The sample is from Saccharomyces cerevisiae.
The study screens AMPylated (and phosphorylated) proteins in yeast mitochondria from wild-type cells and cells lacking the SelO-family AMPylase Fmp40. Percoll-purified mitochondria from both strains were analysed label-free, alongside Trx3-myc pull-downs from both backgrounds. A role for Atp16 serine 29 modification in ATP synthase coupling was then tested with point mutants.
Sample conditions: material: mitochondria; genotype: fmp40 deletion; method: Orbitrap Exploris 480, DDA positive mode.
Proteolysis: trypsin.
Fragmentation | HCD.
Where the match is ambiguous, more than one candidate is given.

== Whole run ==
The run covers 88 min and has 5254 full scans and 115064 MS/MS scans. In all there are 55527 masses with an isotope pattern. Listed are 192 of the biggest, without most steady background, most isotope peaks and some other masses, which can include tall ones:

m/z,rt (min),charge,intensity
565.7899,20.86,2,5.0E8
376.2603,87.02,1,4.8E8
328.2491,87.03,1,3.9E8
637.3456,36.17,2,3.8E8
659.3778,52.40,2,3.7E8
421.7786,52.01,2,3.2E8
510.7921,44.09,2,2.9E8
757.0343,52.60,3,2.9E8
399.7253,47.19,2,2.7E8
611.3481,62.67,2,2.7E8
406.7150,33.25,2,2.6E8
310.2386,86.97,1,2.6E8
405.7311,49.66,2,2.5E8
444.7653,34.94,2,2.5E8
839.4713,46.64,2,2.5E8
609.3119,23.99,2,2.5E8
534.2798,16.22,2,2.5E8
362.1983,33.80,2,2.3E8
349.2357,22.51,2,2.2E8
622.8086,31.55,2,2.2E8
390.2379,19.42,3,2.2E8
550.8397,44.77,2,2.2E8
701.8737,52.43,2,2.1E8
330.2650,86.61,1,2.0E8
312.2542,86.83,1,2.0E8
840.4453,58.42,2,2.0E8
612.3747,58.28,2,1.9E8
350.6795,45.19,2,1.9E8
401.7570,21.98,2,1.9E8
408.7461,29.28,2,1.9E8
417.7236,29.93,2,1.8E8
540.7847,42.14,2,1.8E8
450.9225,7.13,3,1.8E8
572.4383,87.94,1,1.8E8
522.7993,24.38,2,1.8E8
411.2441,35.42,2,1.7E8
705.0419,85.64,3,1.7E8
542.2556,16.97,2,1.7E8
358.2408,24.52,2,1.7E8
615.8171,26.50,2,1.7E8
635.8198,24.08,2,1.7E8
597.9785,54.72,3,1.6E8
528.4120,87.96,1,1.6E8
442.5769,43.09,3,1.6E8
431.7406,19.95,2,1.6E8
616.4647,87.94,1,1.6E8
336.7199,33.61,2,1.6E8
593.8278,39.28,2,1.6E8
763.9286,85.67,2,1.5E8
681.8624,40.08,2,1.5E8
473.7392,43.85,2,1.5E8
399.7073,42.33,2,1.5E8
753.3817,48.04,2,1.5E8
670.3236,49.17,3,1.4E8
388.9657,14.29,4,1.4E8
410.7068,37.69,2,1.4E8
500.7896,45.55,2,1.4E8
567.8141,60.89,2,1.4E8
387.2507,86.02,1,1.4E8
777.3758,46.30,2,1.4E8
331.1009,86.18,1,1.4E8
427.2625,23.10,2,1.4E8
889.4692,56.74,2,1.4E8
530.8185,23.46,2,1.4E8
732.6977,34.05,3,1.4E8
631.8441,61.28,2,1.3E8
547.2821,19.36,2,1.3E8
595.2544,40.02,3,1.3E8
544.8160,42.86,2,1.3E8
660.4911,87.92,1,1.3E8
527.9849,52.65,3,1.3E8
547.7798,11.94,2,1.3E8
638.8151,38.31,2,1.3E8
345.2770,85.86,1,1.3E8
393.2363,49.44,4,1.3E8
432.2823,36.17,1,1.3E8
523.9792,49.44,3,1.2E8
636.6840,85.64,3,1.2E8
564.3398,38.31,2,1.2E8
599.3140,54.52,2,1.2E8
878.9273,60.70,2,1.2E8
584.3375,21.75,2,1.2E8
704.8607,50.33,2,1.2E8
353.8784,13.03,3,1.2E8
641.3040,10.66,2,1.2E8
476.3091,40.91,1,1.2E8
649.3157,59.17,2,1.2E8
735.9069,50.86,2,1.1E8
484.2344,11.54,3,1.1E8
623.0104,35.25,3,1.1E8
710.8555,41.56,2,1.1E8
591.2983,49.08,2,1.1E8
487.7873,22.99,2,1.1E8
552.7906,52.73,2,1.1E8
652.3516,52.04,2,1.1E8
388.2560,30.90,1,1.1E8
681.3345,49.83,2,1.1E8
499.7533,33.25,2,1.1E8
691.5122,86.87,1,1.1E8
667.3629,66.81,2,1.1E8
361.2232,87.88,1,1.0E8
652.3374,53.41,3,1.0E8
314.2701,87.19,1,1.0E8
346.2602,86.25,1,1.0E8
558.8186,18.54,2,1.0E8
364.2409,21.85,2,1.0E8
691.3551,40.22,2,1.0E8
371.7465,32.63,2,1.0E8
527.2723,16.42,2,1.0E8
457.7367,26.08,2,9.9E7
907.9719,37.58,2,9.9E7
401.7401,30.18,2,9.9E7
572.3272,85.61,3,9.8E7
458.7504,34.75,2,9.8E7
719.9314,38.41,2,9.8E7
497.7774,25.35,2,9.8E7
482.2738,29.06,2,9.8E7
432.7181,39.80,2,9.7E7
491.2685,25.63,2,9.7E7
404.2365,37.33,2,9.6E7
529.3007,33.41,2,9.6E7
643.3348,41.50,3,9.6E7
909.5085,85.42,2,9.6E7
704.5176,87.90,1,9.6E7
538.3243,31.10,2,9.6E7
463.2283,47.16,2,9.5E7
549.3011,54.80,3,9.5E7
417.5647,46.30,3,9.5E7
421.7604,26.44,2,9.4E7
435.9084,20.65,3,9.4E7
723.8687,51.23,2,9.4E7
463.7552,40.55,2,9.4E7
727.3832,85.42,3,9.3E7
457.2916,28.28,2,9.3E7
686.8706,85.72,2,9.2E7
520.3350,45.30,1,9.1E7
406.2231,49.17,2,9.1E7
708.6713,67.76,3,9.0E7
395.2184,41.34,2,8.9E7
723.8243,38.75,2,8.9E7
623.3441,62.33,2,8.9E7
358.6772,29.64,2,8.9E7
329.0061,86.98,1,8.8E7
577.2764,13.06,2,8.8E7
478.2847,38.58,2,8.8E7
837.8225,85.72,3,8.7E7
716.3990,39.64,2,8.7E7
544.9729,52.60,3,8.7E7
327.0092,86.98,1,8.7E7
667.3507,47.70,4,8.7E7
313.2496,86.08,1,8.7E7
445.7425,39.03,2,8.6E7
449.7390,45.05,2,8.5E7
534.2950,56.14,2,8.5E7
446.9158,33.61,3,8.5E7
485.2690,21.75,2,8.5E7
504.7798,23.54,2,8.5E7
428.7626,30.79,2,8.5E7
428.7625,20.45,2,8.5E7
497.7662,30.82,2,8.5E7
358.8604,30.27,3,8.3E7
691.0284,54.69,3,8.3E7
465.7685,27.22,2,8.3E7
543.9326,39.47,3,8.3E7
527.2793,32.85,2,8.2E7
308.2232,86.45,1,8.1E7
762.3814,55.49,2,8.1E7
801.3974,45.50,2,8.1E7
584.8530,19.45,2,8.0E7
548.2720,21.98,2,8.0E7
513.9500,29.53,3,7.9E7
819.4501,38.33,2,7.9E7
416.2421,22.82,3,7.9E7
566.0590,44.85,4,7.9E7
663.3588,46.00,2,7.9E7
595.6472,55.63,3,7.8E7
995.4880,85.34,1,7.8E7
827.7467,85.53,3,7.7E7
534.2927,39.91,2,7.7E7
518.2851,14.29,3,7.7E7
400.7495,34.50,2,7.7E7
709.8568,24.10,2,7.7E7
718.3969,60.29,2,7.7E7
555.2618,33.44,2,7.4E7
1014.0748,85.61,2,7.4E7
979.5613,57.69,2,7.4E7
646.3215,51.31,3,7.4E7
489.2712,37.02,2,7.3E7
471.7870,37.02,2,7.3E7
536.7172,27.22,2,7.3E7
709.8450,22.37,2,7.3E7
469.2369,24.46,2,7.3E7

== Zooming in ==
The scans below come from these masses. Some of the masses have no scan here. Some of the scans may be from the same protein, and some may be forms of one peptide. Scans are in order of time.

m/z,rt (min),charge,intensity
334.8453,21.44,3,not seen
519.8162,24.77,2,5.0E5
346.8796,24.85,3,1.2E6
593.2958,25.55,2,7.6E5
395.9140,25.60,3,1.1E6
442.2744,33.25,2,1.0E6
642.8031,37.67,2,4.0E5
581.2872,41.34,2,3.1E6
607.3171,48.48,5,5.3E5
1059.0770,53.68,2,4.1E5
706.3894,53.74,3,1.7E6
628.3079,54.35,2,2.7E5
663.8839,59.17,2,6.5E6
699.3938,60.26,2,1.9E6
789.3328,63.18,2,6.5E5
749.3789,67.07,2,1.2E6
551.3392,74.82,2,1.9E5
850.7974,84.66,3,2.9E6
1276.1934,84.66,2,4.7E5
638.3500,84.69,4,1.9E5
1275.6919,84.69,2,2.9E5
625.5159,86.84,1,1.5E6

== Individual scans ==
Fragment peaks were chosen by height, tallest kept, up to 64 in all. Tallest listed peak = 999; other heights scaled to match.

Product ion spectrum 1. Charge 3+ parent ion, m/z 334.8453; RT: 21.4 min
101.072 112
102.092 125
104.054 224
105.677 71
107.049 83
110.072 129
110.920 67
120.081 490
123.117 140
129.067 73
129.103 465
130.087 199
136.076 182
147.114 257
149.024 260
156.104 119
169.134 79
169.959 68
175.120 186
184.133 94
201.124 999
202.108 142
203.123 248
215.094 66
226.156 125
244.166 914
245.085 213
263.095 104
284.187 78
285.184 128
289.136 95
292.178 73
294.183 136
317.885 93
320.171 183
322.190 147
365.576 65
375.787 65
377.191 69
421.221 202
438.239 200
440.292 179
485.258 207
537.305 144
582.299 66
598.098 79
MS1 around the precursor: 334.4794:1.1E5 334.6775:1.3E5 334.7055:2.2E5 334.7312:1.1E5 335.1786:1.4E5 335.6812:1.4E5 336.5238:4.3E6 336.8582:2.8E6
Assigned peaks: {"175.120": "y1", "322.190": "y2", "485.258": "y3", "582.299": "y4", "320.171": "b2", "421.221": "b3", "202.108": "b3-H2O++", "292.178": "a2", "120.081": "Imm-F", "136.076": "Imm-Y"}
Matches: {"RYTPYFR": "95%"}
Protein: RNA-binding protein RMD9, mitochondrial (RMD9, P53140)

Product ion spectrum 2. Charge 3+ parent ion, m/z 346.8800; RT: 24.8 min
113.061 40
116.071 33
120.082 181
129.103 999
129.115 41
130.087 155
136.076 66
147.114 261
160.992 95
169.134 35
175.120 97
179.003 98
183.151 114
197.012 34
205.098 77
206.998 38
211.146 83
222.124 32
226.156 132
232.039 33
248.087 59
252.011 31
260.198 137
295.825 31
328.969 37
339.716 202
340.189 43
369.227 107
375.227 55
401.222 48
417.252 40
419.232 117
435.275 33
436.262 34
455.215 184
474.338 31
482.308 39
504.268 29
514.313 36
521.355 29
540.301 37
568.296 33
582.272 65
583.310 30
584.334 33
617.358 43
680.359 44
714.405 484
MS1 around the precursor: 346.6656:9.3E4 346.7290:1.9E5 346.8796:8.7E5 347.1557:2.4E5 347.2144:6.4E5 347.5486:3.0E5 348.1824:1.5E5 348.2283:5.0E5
Assigned peaks: {"147.114": "y1", "260.198": "y2", "375.227": "y3", "504.268": "y4", "617.358": "y5", "714.405": "y6", "129.103": "y1-H2O", "130.087": "y1-NH3", "169.134": "a2", "340.189": "int(PLE)", "455.215": "int(PLED)", "568.296": "int(PLEDL)"}
Matches: {"VPKPLEDLK": "99%"}
Protein: RNA-binding protein RMD9, mitochondrial (RMD9, P53140) (or a close relative)

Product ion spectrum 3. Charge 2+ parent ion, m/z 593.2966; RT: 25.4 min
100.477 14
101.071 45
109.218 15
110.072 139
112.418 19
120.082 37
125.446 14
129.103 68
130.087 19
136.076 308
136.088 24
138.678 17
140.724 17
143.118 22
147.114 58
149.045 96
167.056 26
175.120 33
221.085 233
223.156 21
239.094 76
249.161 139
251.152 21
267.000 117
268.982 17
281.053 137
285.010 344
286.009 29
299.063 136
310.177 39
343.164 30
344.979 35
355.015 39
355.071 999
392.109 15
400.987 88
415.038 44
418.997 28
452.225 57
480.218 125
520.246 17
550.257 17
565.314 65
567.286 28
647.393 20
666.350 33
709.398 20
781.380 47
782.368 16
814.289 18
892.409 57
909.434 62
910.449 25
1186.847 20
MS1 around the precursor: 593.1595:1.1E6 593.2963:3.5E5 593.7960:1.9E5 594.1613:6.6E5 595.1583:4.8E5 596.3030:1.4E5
Assigned peaks: {"147.114": "y1", "310.177": "y2", "567.286": "y4", "666.350": "y5", "781.380": "y6", "909.434": "y7", "520.246": "b4", "129.103": "y1-H2O", "130.087": "y1-NH3", "550.257": "y4-NH3", "892.409": "y7-NH3", "249.161": "a2", "101.071": "Imm-Q", "136.076": "Imm-Y"}
Matches: {"YLQDVQEYK": "99%"}
Protein: Intron-encoded DNA endonuclease aI4 (AI4, P03878)

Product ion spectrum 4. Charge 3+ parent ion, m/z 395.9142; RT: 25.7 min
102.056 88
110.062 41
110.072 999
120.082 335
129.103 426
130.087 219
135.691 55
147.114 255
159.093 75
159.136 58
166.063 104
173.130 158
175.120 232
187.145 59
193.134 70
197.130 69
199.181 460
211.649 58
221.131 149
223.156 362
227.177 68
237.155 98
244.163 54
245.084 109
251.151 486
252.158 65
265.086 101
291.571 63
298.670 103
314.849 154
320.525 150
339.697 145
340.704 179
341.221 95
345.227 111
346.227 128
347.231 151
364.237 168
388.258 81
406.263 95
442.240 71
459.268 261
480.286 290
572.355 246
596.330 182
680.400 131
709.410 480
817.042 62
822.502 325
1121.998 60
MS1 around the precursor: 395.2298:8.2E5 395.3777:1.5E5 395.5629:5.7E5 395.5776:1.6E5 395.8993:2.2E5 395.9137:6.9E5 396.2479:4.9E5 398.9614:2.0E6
Assigned peaks: {"175.120": "y1", "345.227": "y3", "459.268": "y4", "596.330": "y5", "298.670": "y5++", "709.410": "y6", "822.502": "y7", "480.286": "y8++", "320.525": "y8+++", "227.177": "b2", "364.237": "b3", "442.240": "y4-NH3", "346.227": "b3-H2O", "199.181": "a2", "223.156": "int(IH-CO)", "251.151": "int(IH)", "110.072": "Imm-H"}
Matches: {"LIHLLHNGLR": "99%"}
Protein: RNA-binding protein RMD9, mitochondrial (RMD9, P53140)

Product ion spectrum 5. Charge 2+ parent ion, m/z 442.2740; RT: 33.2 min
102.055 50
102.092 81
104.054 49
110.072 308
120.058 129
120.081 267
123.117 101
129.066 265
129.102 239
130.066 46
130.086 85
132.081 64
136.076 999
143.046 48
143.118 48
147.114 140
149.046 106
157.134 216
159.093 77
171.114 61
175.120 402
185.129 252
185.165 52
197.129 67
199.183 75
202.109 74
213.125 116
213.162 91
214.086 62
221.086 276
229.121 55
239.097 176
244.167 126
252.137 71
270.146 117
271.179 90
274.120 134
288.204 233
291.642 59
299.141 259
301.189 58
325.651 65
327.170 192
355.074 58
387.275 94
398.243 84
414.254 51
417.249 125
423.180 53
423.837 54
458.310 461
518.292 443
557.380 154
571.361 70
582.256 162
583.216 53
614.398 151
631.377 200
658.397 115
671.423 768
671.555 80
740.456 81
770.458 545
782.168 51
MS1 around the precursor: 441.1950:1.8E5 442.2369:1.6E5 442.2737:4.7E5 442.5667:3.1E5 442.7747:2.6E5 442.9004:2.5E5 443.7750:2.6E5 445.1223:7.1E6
Assigned peaks: {"175.120": "y1", "288.204": "y2", "614.398": "y5", "270.146": "b3", "398.243": "b4", "271.179": "y2-NH3", "252.137": "b3-H2O", "171.114": "a2"}
Matches: {"TPAKTPLR": "30%"}
Protein: Nuclear division defective protein 1 (NDD1, Q08887), if the peptide is right

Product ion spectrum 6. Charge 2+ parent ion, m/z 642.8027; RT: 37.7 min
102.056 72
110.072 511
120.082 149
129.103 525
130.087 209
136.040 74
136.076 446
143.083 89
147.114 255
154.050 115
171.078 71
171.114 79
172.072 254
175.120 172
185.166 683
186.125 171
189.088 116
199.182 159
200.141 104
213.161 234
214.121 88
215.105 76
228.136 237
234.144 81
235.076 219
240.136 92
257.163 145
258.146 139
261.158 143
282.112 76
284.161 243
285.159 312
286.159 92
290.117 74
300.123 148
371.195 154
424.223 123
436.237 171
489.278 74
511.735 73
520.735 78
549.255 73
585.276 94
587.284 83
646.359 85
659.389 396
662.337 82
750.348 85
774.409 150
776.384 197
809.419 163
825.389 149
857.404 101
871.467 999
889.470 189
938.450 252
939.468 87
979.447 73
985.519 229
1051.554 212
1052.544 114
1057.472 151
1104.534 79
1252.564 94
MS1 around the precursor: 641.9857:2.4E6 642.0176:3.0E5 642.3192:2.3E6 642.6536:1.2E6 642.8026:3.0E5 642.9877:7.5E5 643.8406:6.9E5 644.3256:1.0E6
Assigned peaks: {"147.114": "y1", "261.158": "y2", "424.223": "y3", "587.284": "y4", "750.348": "y5", "1057.472": "y8", "228.136": "b3", "285.159": "b4", "129.103": "y1-H2O", "130.087": "y1-NH3", "200.141": "a3", "257.163": "a4", "136.076": "Imm-Y"}
Matches: {"GGLGSYYYYNK": "99%"}
Protein: TMEM14 protein homolog YJR085C (YJR085C, P47131)

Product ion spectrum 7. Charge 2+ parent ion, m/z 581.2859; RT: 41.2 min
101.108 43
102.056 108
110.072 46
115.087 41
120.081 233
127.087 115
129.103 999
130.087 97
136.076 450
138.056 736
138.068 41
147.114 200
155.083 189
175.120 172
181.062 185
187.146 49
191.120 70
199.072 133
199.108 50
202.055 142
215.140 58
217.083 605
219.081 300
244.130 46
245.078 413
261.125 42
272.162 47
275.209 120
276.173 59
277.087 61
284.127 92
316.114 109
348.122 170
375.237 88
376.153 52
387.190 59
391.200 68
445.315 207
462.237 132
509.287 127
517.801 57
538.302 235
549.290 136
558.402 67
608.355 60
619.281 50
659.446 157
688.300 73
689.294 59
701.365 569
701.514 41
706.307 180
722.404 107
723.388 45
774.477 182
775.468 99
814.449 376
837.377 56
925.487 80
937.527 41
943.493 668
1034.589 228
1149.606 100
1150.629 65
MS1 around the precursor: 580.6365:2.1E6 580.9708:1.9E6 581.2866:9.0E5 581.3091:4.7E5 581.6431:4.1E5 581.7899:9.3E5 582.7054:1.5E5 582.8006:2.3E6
Assigned peaks: {"175.120": "y1", "375.237": "y3", "538.302": "y4", "701.365": "y5", "814.449": "y6", "943.493": "y7", "219.081": "b2", "348.122": "b3", "925.487": "y7-H2O", "155.083": "b2-CH4SO", "284.127": "b3-CH4SO", "549.290": "p-CH4SO++", "102.056": "Imm-E", "136.076": "Imm-Y"}
Matches: {"AM(ox)ELYYSLR": "99%"}
Protein: RNA-binding protein RMD9, mitochondrial (RMD9, P53140)

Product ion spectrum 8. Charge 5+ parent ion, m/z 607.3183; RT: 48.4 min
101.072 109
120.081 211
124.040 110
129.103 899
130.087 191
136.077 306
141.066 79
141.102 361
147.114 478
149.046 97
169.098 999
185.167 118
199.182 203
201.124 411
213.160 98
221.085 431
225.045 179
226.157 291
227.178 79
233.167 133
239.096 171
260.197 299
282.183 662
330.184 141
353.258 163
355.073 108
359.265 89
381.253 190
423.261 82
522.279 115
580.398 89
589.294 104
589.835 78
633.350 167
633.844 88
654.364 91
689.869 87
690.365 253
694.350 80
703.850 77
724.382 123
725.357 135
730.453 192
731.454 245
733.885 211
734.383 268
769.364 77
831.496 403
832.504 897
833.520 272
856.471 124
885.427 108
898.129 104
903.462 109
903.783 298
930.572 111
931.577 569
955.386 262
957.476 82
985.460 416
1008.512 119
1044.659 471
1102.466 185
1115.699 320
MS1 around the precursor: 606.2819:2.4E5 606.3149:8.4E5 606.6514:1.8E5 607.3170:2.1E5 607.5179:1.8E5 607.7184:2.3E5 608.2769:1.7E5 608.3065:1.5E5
Assigned peaks: {"147.114": "y1", "260.197": "y2", "423.261": "y3", "589.835": "y9++", "633.350": "y10++", "690.365": "y11++", "733.885": "y12++", "885.427": "y15++", "903.462": "y23+++", "689.869": "b12++", "129.103": "y1-H2O", "130.087": "y1-NH3", "725.357": "y12-NH3++", "724.382": "b13-H2O++", "136.077": "Imm-Y", "734.383": "y12++ 13C"}
Matches: {"VPKPLEDLKNEDSTSNSEDRIELYLK": "90%"}
Protein: RNA-binding protein RMD9, mitochondrial (RMD9, P53140) (or a close relative)

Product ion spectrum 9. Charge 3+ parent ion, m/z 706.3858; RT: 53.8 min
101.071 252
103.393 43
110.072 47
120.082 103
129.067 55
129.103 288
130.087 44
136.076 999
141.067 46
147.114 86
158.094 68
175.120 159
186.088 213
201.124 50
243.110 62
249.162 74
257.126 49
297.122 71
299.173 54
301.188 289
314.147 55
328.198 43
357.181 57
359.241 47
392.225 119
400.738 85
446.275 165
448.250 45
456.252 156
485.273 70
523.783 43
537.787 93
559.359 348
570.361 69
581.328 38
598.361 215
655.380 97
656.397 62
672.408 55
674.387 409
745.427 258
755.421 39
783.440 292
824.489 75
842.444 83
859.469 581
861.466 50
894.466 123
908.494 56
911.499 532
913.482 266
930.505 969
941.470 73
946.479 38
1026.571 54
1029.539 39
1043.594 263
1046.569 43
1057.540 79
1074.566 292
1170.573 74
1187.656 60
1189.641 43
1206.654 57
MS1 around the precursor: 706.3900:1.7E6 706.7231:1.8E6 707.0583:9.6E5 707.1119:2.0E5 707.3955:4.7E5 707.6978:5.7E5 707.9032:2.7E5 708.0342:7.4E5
Assigned peaks: {"175.120": "y1", "359.241": "y3", "446.275": "y4", "559.359": "y5", "674.387": "y6", "745.427": "y7", "859.469": "y8", "930.505": "y9", "1043.594": "y10", "1206.654": "y11", "485.273": "b4", "598.361": "b5", "655.380": "b6", "328.198": "b6++", "783.440": "b7", "392.225": "b7++", "911.499": "b8", "456.252": "b8++", "1074.566": "b9", "537.787": "b9++", "1187.656": "b10", "158.094": "y1-NH3", "842.444": "y8-NH3", "913.482": "y9-NH3", "1026.571": "y10-NH3", "1189.641": "y11-NH3", "581.328": "b5-NH3", "894.466": "b8-NH3", "1057.540": "b9-NH3", "570.361": "a5", "1046.569": "a9", "186.088": "int(GQ)", "201.124": "int(LS)", "257.126": "int(QQ)", "299.173": "int(LGQ)", "314.147": "int(GQQ)", "357.181": "int(LNE)", "101.071": "Imm-Q", "136.076": "Imm-Y"}
Matches: {"KLNELGQQYIANADLSALR": "99%"}
Protein: RNA-binding protein RMD9, mitochondrial (RMD9, P53140)

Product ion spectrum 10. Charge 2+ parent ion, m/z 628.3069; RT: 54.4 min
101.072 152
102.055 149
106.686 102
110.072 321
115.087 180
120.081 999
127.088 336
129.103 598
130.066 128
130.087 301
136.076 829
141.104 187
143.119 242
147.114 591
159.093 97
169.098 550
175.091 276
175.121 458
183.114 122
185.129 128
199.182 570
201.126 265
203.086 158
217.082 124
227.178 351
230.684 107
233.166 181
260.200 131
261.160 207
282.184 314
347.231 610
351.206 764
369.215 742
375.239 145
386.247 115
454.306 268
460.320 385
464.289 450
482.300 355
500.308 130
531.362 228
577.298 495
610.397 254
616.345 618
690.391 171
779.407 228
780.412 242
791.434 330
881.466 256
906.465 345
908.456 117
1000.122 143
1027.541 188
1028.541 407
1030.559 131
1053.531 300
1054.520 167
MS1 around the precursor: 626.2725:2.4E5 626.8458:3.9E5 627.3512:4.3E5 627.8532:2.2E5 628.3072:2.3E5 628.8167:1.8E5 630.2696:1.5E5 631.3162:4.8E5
Assigned peaks: {"175.121": "y1", "375.239": "y3", "577.298": "y5", "690.391": "y6", "791.434": "y7", "906.465": "y8", "1053.531": "y9", "203.086": "b2", "175.091": "a2", "120.081": "Imm-F"}
Matches: {"AMFDTISDSIR": "99%"}
Protein: tRNA-splicing endonuclease subunit SEN54 (SEN54, Q02825)

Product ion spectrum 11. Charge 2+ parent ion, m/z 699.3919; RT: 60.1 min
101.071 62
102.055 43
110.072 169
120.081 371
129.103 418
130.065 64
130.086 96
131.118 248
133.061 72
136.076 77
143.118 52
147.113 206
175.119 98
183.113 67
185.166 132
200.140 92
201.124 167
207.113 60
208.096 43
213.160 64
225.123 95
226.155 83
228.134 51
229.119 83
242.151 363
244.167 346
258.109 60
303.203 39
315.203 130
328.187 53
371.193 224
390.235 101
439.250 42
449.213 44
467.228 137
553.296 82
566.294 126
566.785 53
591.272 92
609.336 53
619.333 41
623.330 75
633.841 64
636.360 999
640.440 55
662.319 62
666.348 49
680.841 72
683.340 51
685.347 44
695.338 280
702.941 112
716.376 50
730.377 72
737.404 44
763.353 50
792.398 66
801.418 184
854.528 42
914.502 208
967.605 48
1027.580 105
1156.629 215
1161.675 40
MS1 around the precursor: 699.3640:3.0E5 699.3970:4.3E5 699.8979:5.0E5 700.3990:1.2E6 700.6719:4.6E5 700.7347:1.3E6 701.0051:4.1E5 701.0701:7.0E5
Assigned peaks: {"147.113": "y1", "303.203": "y3", "390.235": "y4", "553.296": "y5", "801.418": "y7", "914.502": "y8", "1027.580": "y9", "1156.629": "y10", "242.151": "b2", "371.193": "b3", "129.103": "y1-H2O", "130.086": "y1-NH3", "683.340": "y6-NH3", "633.841": "y11-H2O++", "225.123": "b2-NH3", "101.071": "Imm-Q", "102.055": "Imm-E", "120.081": "Imm-F", "136.076": "Imm-Y"}
Matches: {"LQEIITFYSGVK": "99%"}
Protein: RNA-binding protein RMD9, mitochondrial (RMD9, P53140)

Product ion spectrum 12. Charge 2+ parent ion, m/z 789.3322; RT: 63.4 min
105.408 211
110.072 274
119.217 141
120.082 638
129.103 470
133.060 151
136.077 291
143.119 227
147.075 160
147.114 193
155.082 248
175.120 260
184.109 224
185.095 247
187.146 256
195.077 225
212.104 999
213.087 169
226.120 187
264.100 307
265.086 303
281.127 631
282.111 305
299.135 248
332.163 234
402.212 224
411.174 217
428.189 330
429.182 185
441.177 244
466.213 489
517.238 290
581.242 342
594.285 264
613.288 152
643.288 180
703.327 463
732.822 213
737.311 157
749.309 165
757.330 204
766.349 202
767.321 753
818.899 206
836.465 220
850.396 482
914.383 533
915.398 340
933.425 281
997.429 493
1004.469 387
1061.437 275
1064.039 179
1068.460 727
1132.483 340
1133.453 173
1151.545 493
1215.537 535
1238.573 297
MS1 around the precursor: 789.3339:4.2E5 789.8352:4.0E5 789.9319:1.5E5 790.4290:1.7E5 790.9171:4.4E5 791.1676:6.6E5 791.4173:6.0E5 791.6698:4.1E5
Assigned peaks: {"175.120": "y1", "466.213": "y4", "581.242": "y5", "767.321": "y6", "914.383": "y7", "1061.437": "y8", "1132.483": "y9", "212.104": "b2", "299.135": "b3", "517.238": "b5", "997.429": "b8", "402.212": "y4-CH4SO", "749.309": "y6-H2O", "1068.460": "y9-CH4SO", "1215.537": "y10-CH4SO", "195.077": "b2-NH3", "281.127": "b3-H2O", "282.111": "b3-NH3", "428.189": "b4-H2O", "429.182": "b4-NH3", "933.425": "b8-CH4SO", "184.109": "a2", "757.330": "p-CH4SO++", "332.163": "int(PSF)", "120.082": "Imm-F"}
Matches: {"NPSFAM(ox)FWDSM(ox)GR": "99%"}
Protein: RNA-binding protein RMD9, mitochondrial (RMD9, P53140)

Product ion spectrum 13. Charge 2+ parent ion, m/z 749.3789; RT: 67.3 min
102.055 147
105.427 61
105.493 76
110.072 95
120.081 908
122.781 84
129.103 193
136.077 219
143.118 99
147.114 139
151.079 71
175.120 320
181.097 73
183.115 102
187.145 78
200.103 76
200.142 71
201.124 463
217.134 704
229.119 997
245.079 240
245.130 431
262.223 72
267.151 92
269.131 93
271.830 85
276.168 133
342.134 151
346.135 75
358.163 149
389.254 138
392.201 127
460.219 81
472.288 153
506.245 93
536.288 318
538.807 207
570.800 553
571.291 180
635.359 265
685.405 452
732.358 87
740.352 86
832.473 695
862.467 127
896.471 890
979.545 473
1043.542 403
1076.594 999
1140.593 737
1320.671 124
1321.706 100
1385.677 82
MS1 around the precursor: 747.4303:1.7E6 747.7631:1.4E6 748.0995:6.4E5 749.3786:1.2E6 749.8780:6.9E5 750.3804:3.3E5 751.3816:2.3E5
Assigned peaks: {"175.120": "y1", "276.168": "y2", "389.254": "y3", "536.288": "y4", "635.359": "y5", "896.471": "y7", "1043.542": "y8", "1140.593": "y9", "570.800": "y9++", "229.119": "b2", "358.163": "b3", "472.288": "y4-CH4SO", "685.405": "y6-CH4SO", "832.473": "y7-CH4SO", "979.545": "y8-CH4SO", "1076.594": "y9-CH4SO", "1320.671": "y11-CH4SO", "201.124": "a2", "217.134": "int(PF-CO)", "245.079": "int(DE)", "245.130": "int(PF)", "342.134": "int(DEP)", "392.201": "int(PFF)", "506.245": "int(PFFN)", "102.055": "Imm-E", "120.081": "Imm-F"}
Matches: {"IDEPFFNVM(ox)LTR": "99%"}
Protein: RNA-binding protein RMD9, mitochondrial (RMD9, P53140)

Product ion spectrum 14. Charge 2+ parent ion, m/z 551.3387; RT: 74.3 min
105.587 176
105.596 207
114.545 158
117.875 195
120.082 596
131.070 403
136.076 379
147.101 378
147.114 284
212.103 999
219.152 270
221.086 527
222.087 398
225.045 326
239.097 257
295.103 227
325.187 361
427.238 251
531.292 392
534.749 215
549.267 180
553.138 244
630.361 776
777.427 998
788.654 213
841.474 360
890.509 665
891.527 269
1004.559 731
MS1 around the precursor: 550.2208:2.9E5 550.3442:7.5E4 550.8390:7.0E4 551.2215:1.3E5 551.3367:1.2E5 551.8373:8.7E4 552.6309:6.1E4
Assigned peaks: none made
Matches: no confident match

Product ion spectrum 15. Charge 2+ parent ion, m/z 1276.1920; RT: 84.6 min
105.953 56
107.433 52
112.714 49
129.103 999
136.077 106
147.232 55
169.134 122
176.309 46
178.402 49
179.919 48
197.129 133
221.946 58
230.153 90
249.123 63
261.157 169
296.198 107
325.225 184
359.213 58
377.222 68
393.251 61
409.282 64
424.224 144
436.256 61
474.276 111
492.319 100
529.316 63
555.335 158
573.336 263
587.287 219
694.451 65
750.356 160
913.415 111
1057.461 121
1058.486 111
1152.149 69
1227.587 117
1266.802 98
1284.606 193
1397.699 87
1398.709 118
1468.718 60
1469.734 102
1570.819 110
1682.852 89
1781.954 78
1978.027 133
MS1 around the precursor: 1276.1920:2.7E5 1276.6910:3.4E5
Assigned peaks: {"261.157": "y2", "424.224": "y3", "587.287": "y4", "750.356": "y5", "913.415": "y6", "1057.461": "y8", "1227.587": "y10", "1284.606": "y11", "1397.699": "y12", "1468.718": "y13", "1682.852": "y15", "1781.954": "y16", "1978.027": "y18", "249.123": "b2", "377.222": "b3", "474.276": "b4", "573.336": "b5", "1266.802": "b12", "129.103": "y1-H2O", "359.213": "b3-H2O", "555.335": "b5-H2O", "169.134": "int(PV-CO)", "197.129": "int(PV)", "230.153": "int(TK)", "296.198": "int(VPV)", "325.225": "int(KPV)", "393.251": "int(PVPV)", "409.282": "int(PVVL)", "492.319": "int(PVPVV)", "136.077": "Imm-Y", "1398.709": "y12 13C"}
Matches: {"FTKPVPVVLTALGGLGSYYYYNK with an M+1 precursor": "99%"}
Protein: TMEM14 protein homolog YJR085C (YJR085C, P47131)

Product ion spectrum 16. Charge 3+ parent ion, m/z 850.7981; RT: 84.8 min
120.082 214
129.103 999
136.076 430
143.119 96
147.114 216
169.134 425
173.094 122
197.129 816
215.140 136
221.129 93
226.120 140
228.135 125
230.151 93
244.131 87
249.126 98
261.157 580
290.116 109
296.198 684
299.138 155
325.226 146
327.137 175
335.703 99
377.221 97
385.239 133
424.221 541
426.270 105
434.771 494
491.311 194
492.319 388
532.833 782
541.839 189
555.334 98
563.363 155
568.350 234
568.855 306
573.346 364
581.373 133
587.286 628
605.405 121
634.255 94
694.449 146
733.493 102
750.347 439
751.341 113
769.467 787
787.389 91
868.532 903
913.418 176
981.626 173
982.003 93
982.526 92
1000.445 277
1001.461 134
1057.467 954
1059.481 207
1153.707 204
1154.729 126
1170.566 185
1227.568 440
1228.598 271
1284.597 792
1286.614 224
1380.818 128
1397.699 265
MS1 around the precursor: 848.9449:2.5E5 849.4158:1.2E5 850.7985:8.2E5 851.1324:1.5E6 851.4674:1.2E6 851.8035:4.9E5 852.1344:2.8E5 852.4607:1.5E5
Relative to scan 6, the neutral mass is about 1265.78 Da heavier. Shared peaks include scan 6's y1, y2, y3, y4, y5 and y8.
Assigned peaks: {"147.114": "y1", "261.157": "y2", "424.221": "y3", "587.286": "y4", "750.347": "y5", "913.418": "y6", "1000.445": "y7", "1057.467": "y8", "1170.566": "y9", "1227.568": "y10", "1284.597": "y11", "1397.699": "y12", "249.126": "b2", "377.221": "b3", "573.346": "b5", "335.703": "b6++", "769.467": "b7", "385.239": "b7++", "868.532": "b8", "434.771": "b8++", "981.626": "b9", "491.311": "b9++", "541.839": "b10++", "1153.707": "b11", "1380.818": "b14", "129.103": "y1-H2O", "244.131": "y2-NH3", "555.334": "b5-H2O", "532.833": "b10-H2O++", "568.350": "b11-H2O++", "221.129": "a2", "169.134": "int(PV-CO)", "173.094": "int(TA)", "197.129": "int(PV)", "215.140": "int(LT)", "228.135": "int(LGG)", "230.151": "int(TK)", "296.198": "int(VPV)", "325.226": "int(KPV)", "327.137": "int(YY)", "426.270": "int(TKPV)", "492.319": "int(PVPVV)", "581.373": "int(PVVLTA)", "605.405": "int(PVPVVL)", "120.082": "Imm-F", "136.076": "Imm-Y", "568.855": "b11-H2O++ 13C"}
Matches: {"FTKPVPVVLTALGGLGSYYYYNK": "99%"}
Protein: TMEM14 protein homolog YJR085C (YJR085C, P47131)

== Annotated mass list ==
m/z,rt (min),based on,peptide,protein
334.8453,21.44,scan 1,RYTPYFR,RMD9
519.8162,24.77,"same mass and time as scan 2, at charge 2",VPKPLEDLK,RMD9 (or a close relative)
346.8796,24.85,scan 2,VPKPLEDLK,RMD9 (or a close relative)
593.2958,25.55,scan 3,YLQDVQEYK,AI4
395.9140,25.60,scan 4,LIHLLHNGLR,RMD9
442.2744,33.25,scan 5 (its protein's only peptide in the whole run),TPAKTPLR (only a guess),"NDD1, if the peptide is right (rests on one peptide)"
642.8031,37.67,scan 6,GGLGSYYYYNK,YJR085C
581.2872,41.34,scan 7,AM(ox)ELYYSLR,RMD9
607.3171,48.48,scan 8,VPKPLEDLKNEDSTSNSEDRIELYLK,RMD9 (or a close relative)
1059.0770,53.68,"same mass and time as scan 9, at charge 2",KLNELGQQYIANADLSALR,RMD9
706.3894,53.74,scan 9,KLNELGQQYIANADLSALR,RMD9
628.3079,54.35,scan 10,AMFDTISDSIR,SEN54
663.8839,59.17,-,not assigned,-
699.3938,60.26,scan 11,LQEIITFYSGVK,RMD9
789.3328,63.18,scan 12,NPSFAM(ox)FWDSM(ox)GR,RMD9
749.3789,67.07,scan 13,IDEPFFNVM(ox)LTR,RMD9
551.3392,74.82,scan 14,not assigned,-
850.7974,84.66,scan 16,FTKPVPVVLTALGGLGSYYYYNK,YJR085C
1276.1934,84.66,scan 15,FTKPVPVVLTALGGLGSYYYYNK with an M+1 precursor,YJR085C
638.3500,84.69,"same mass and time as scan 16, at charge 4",FTKPVPVVLTALGGLGSYYYYNK,YJR085C
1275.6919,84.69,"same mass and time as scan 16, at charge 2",FTKPVPVVLTALGGLGSYYYYNK,YJR085C
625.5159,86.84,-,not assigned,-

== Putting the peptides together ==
- Scans 1, 2, 4, 7, 8, 9, 11, 12 and 13: 9 peptides of RNA-binding protein RMD9, mitochondrial (RMD9, P53140). These scans cover residues 120-141, 154-163, 429-440, 442-453, 510-528, 564-589 and 593-599 of its 646 residues. 2 of the peptides could also come from a close relative.
- Scans 6, 15 and 16: 2 peptides of TMEM14 protein homolog YJR085C (YJR085C, P47131). These scans cover residues 77-99 of its 105 residues.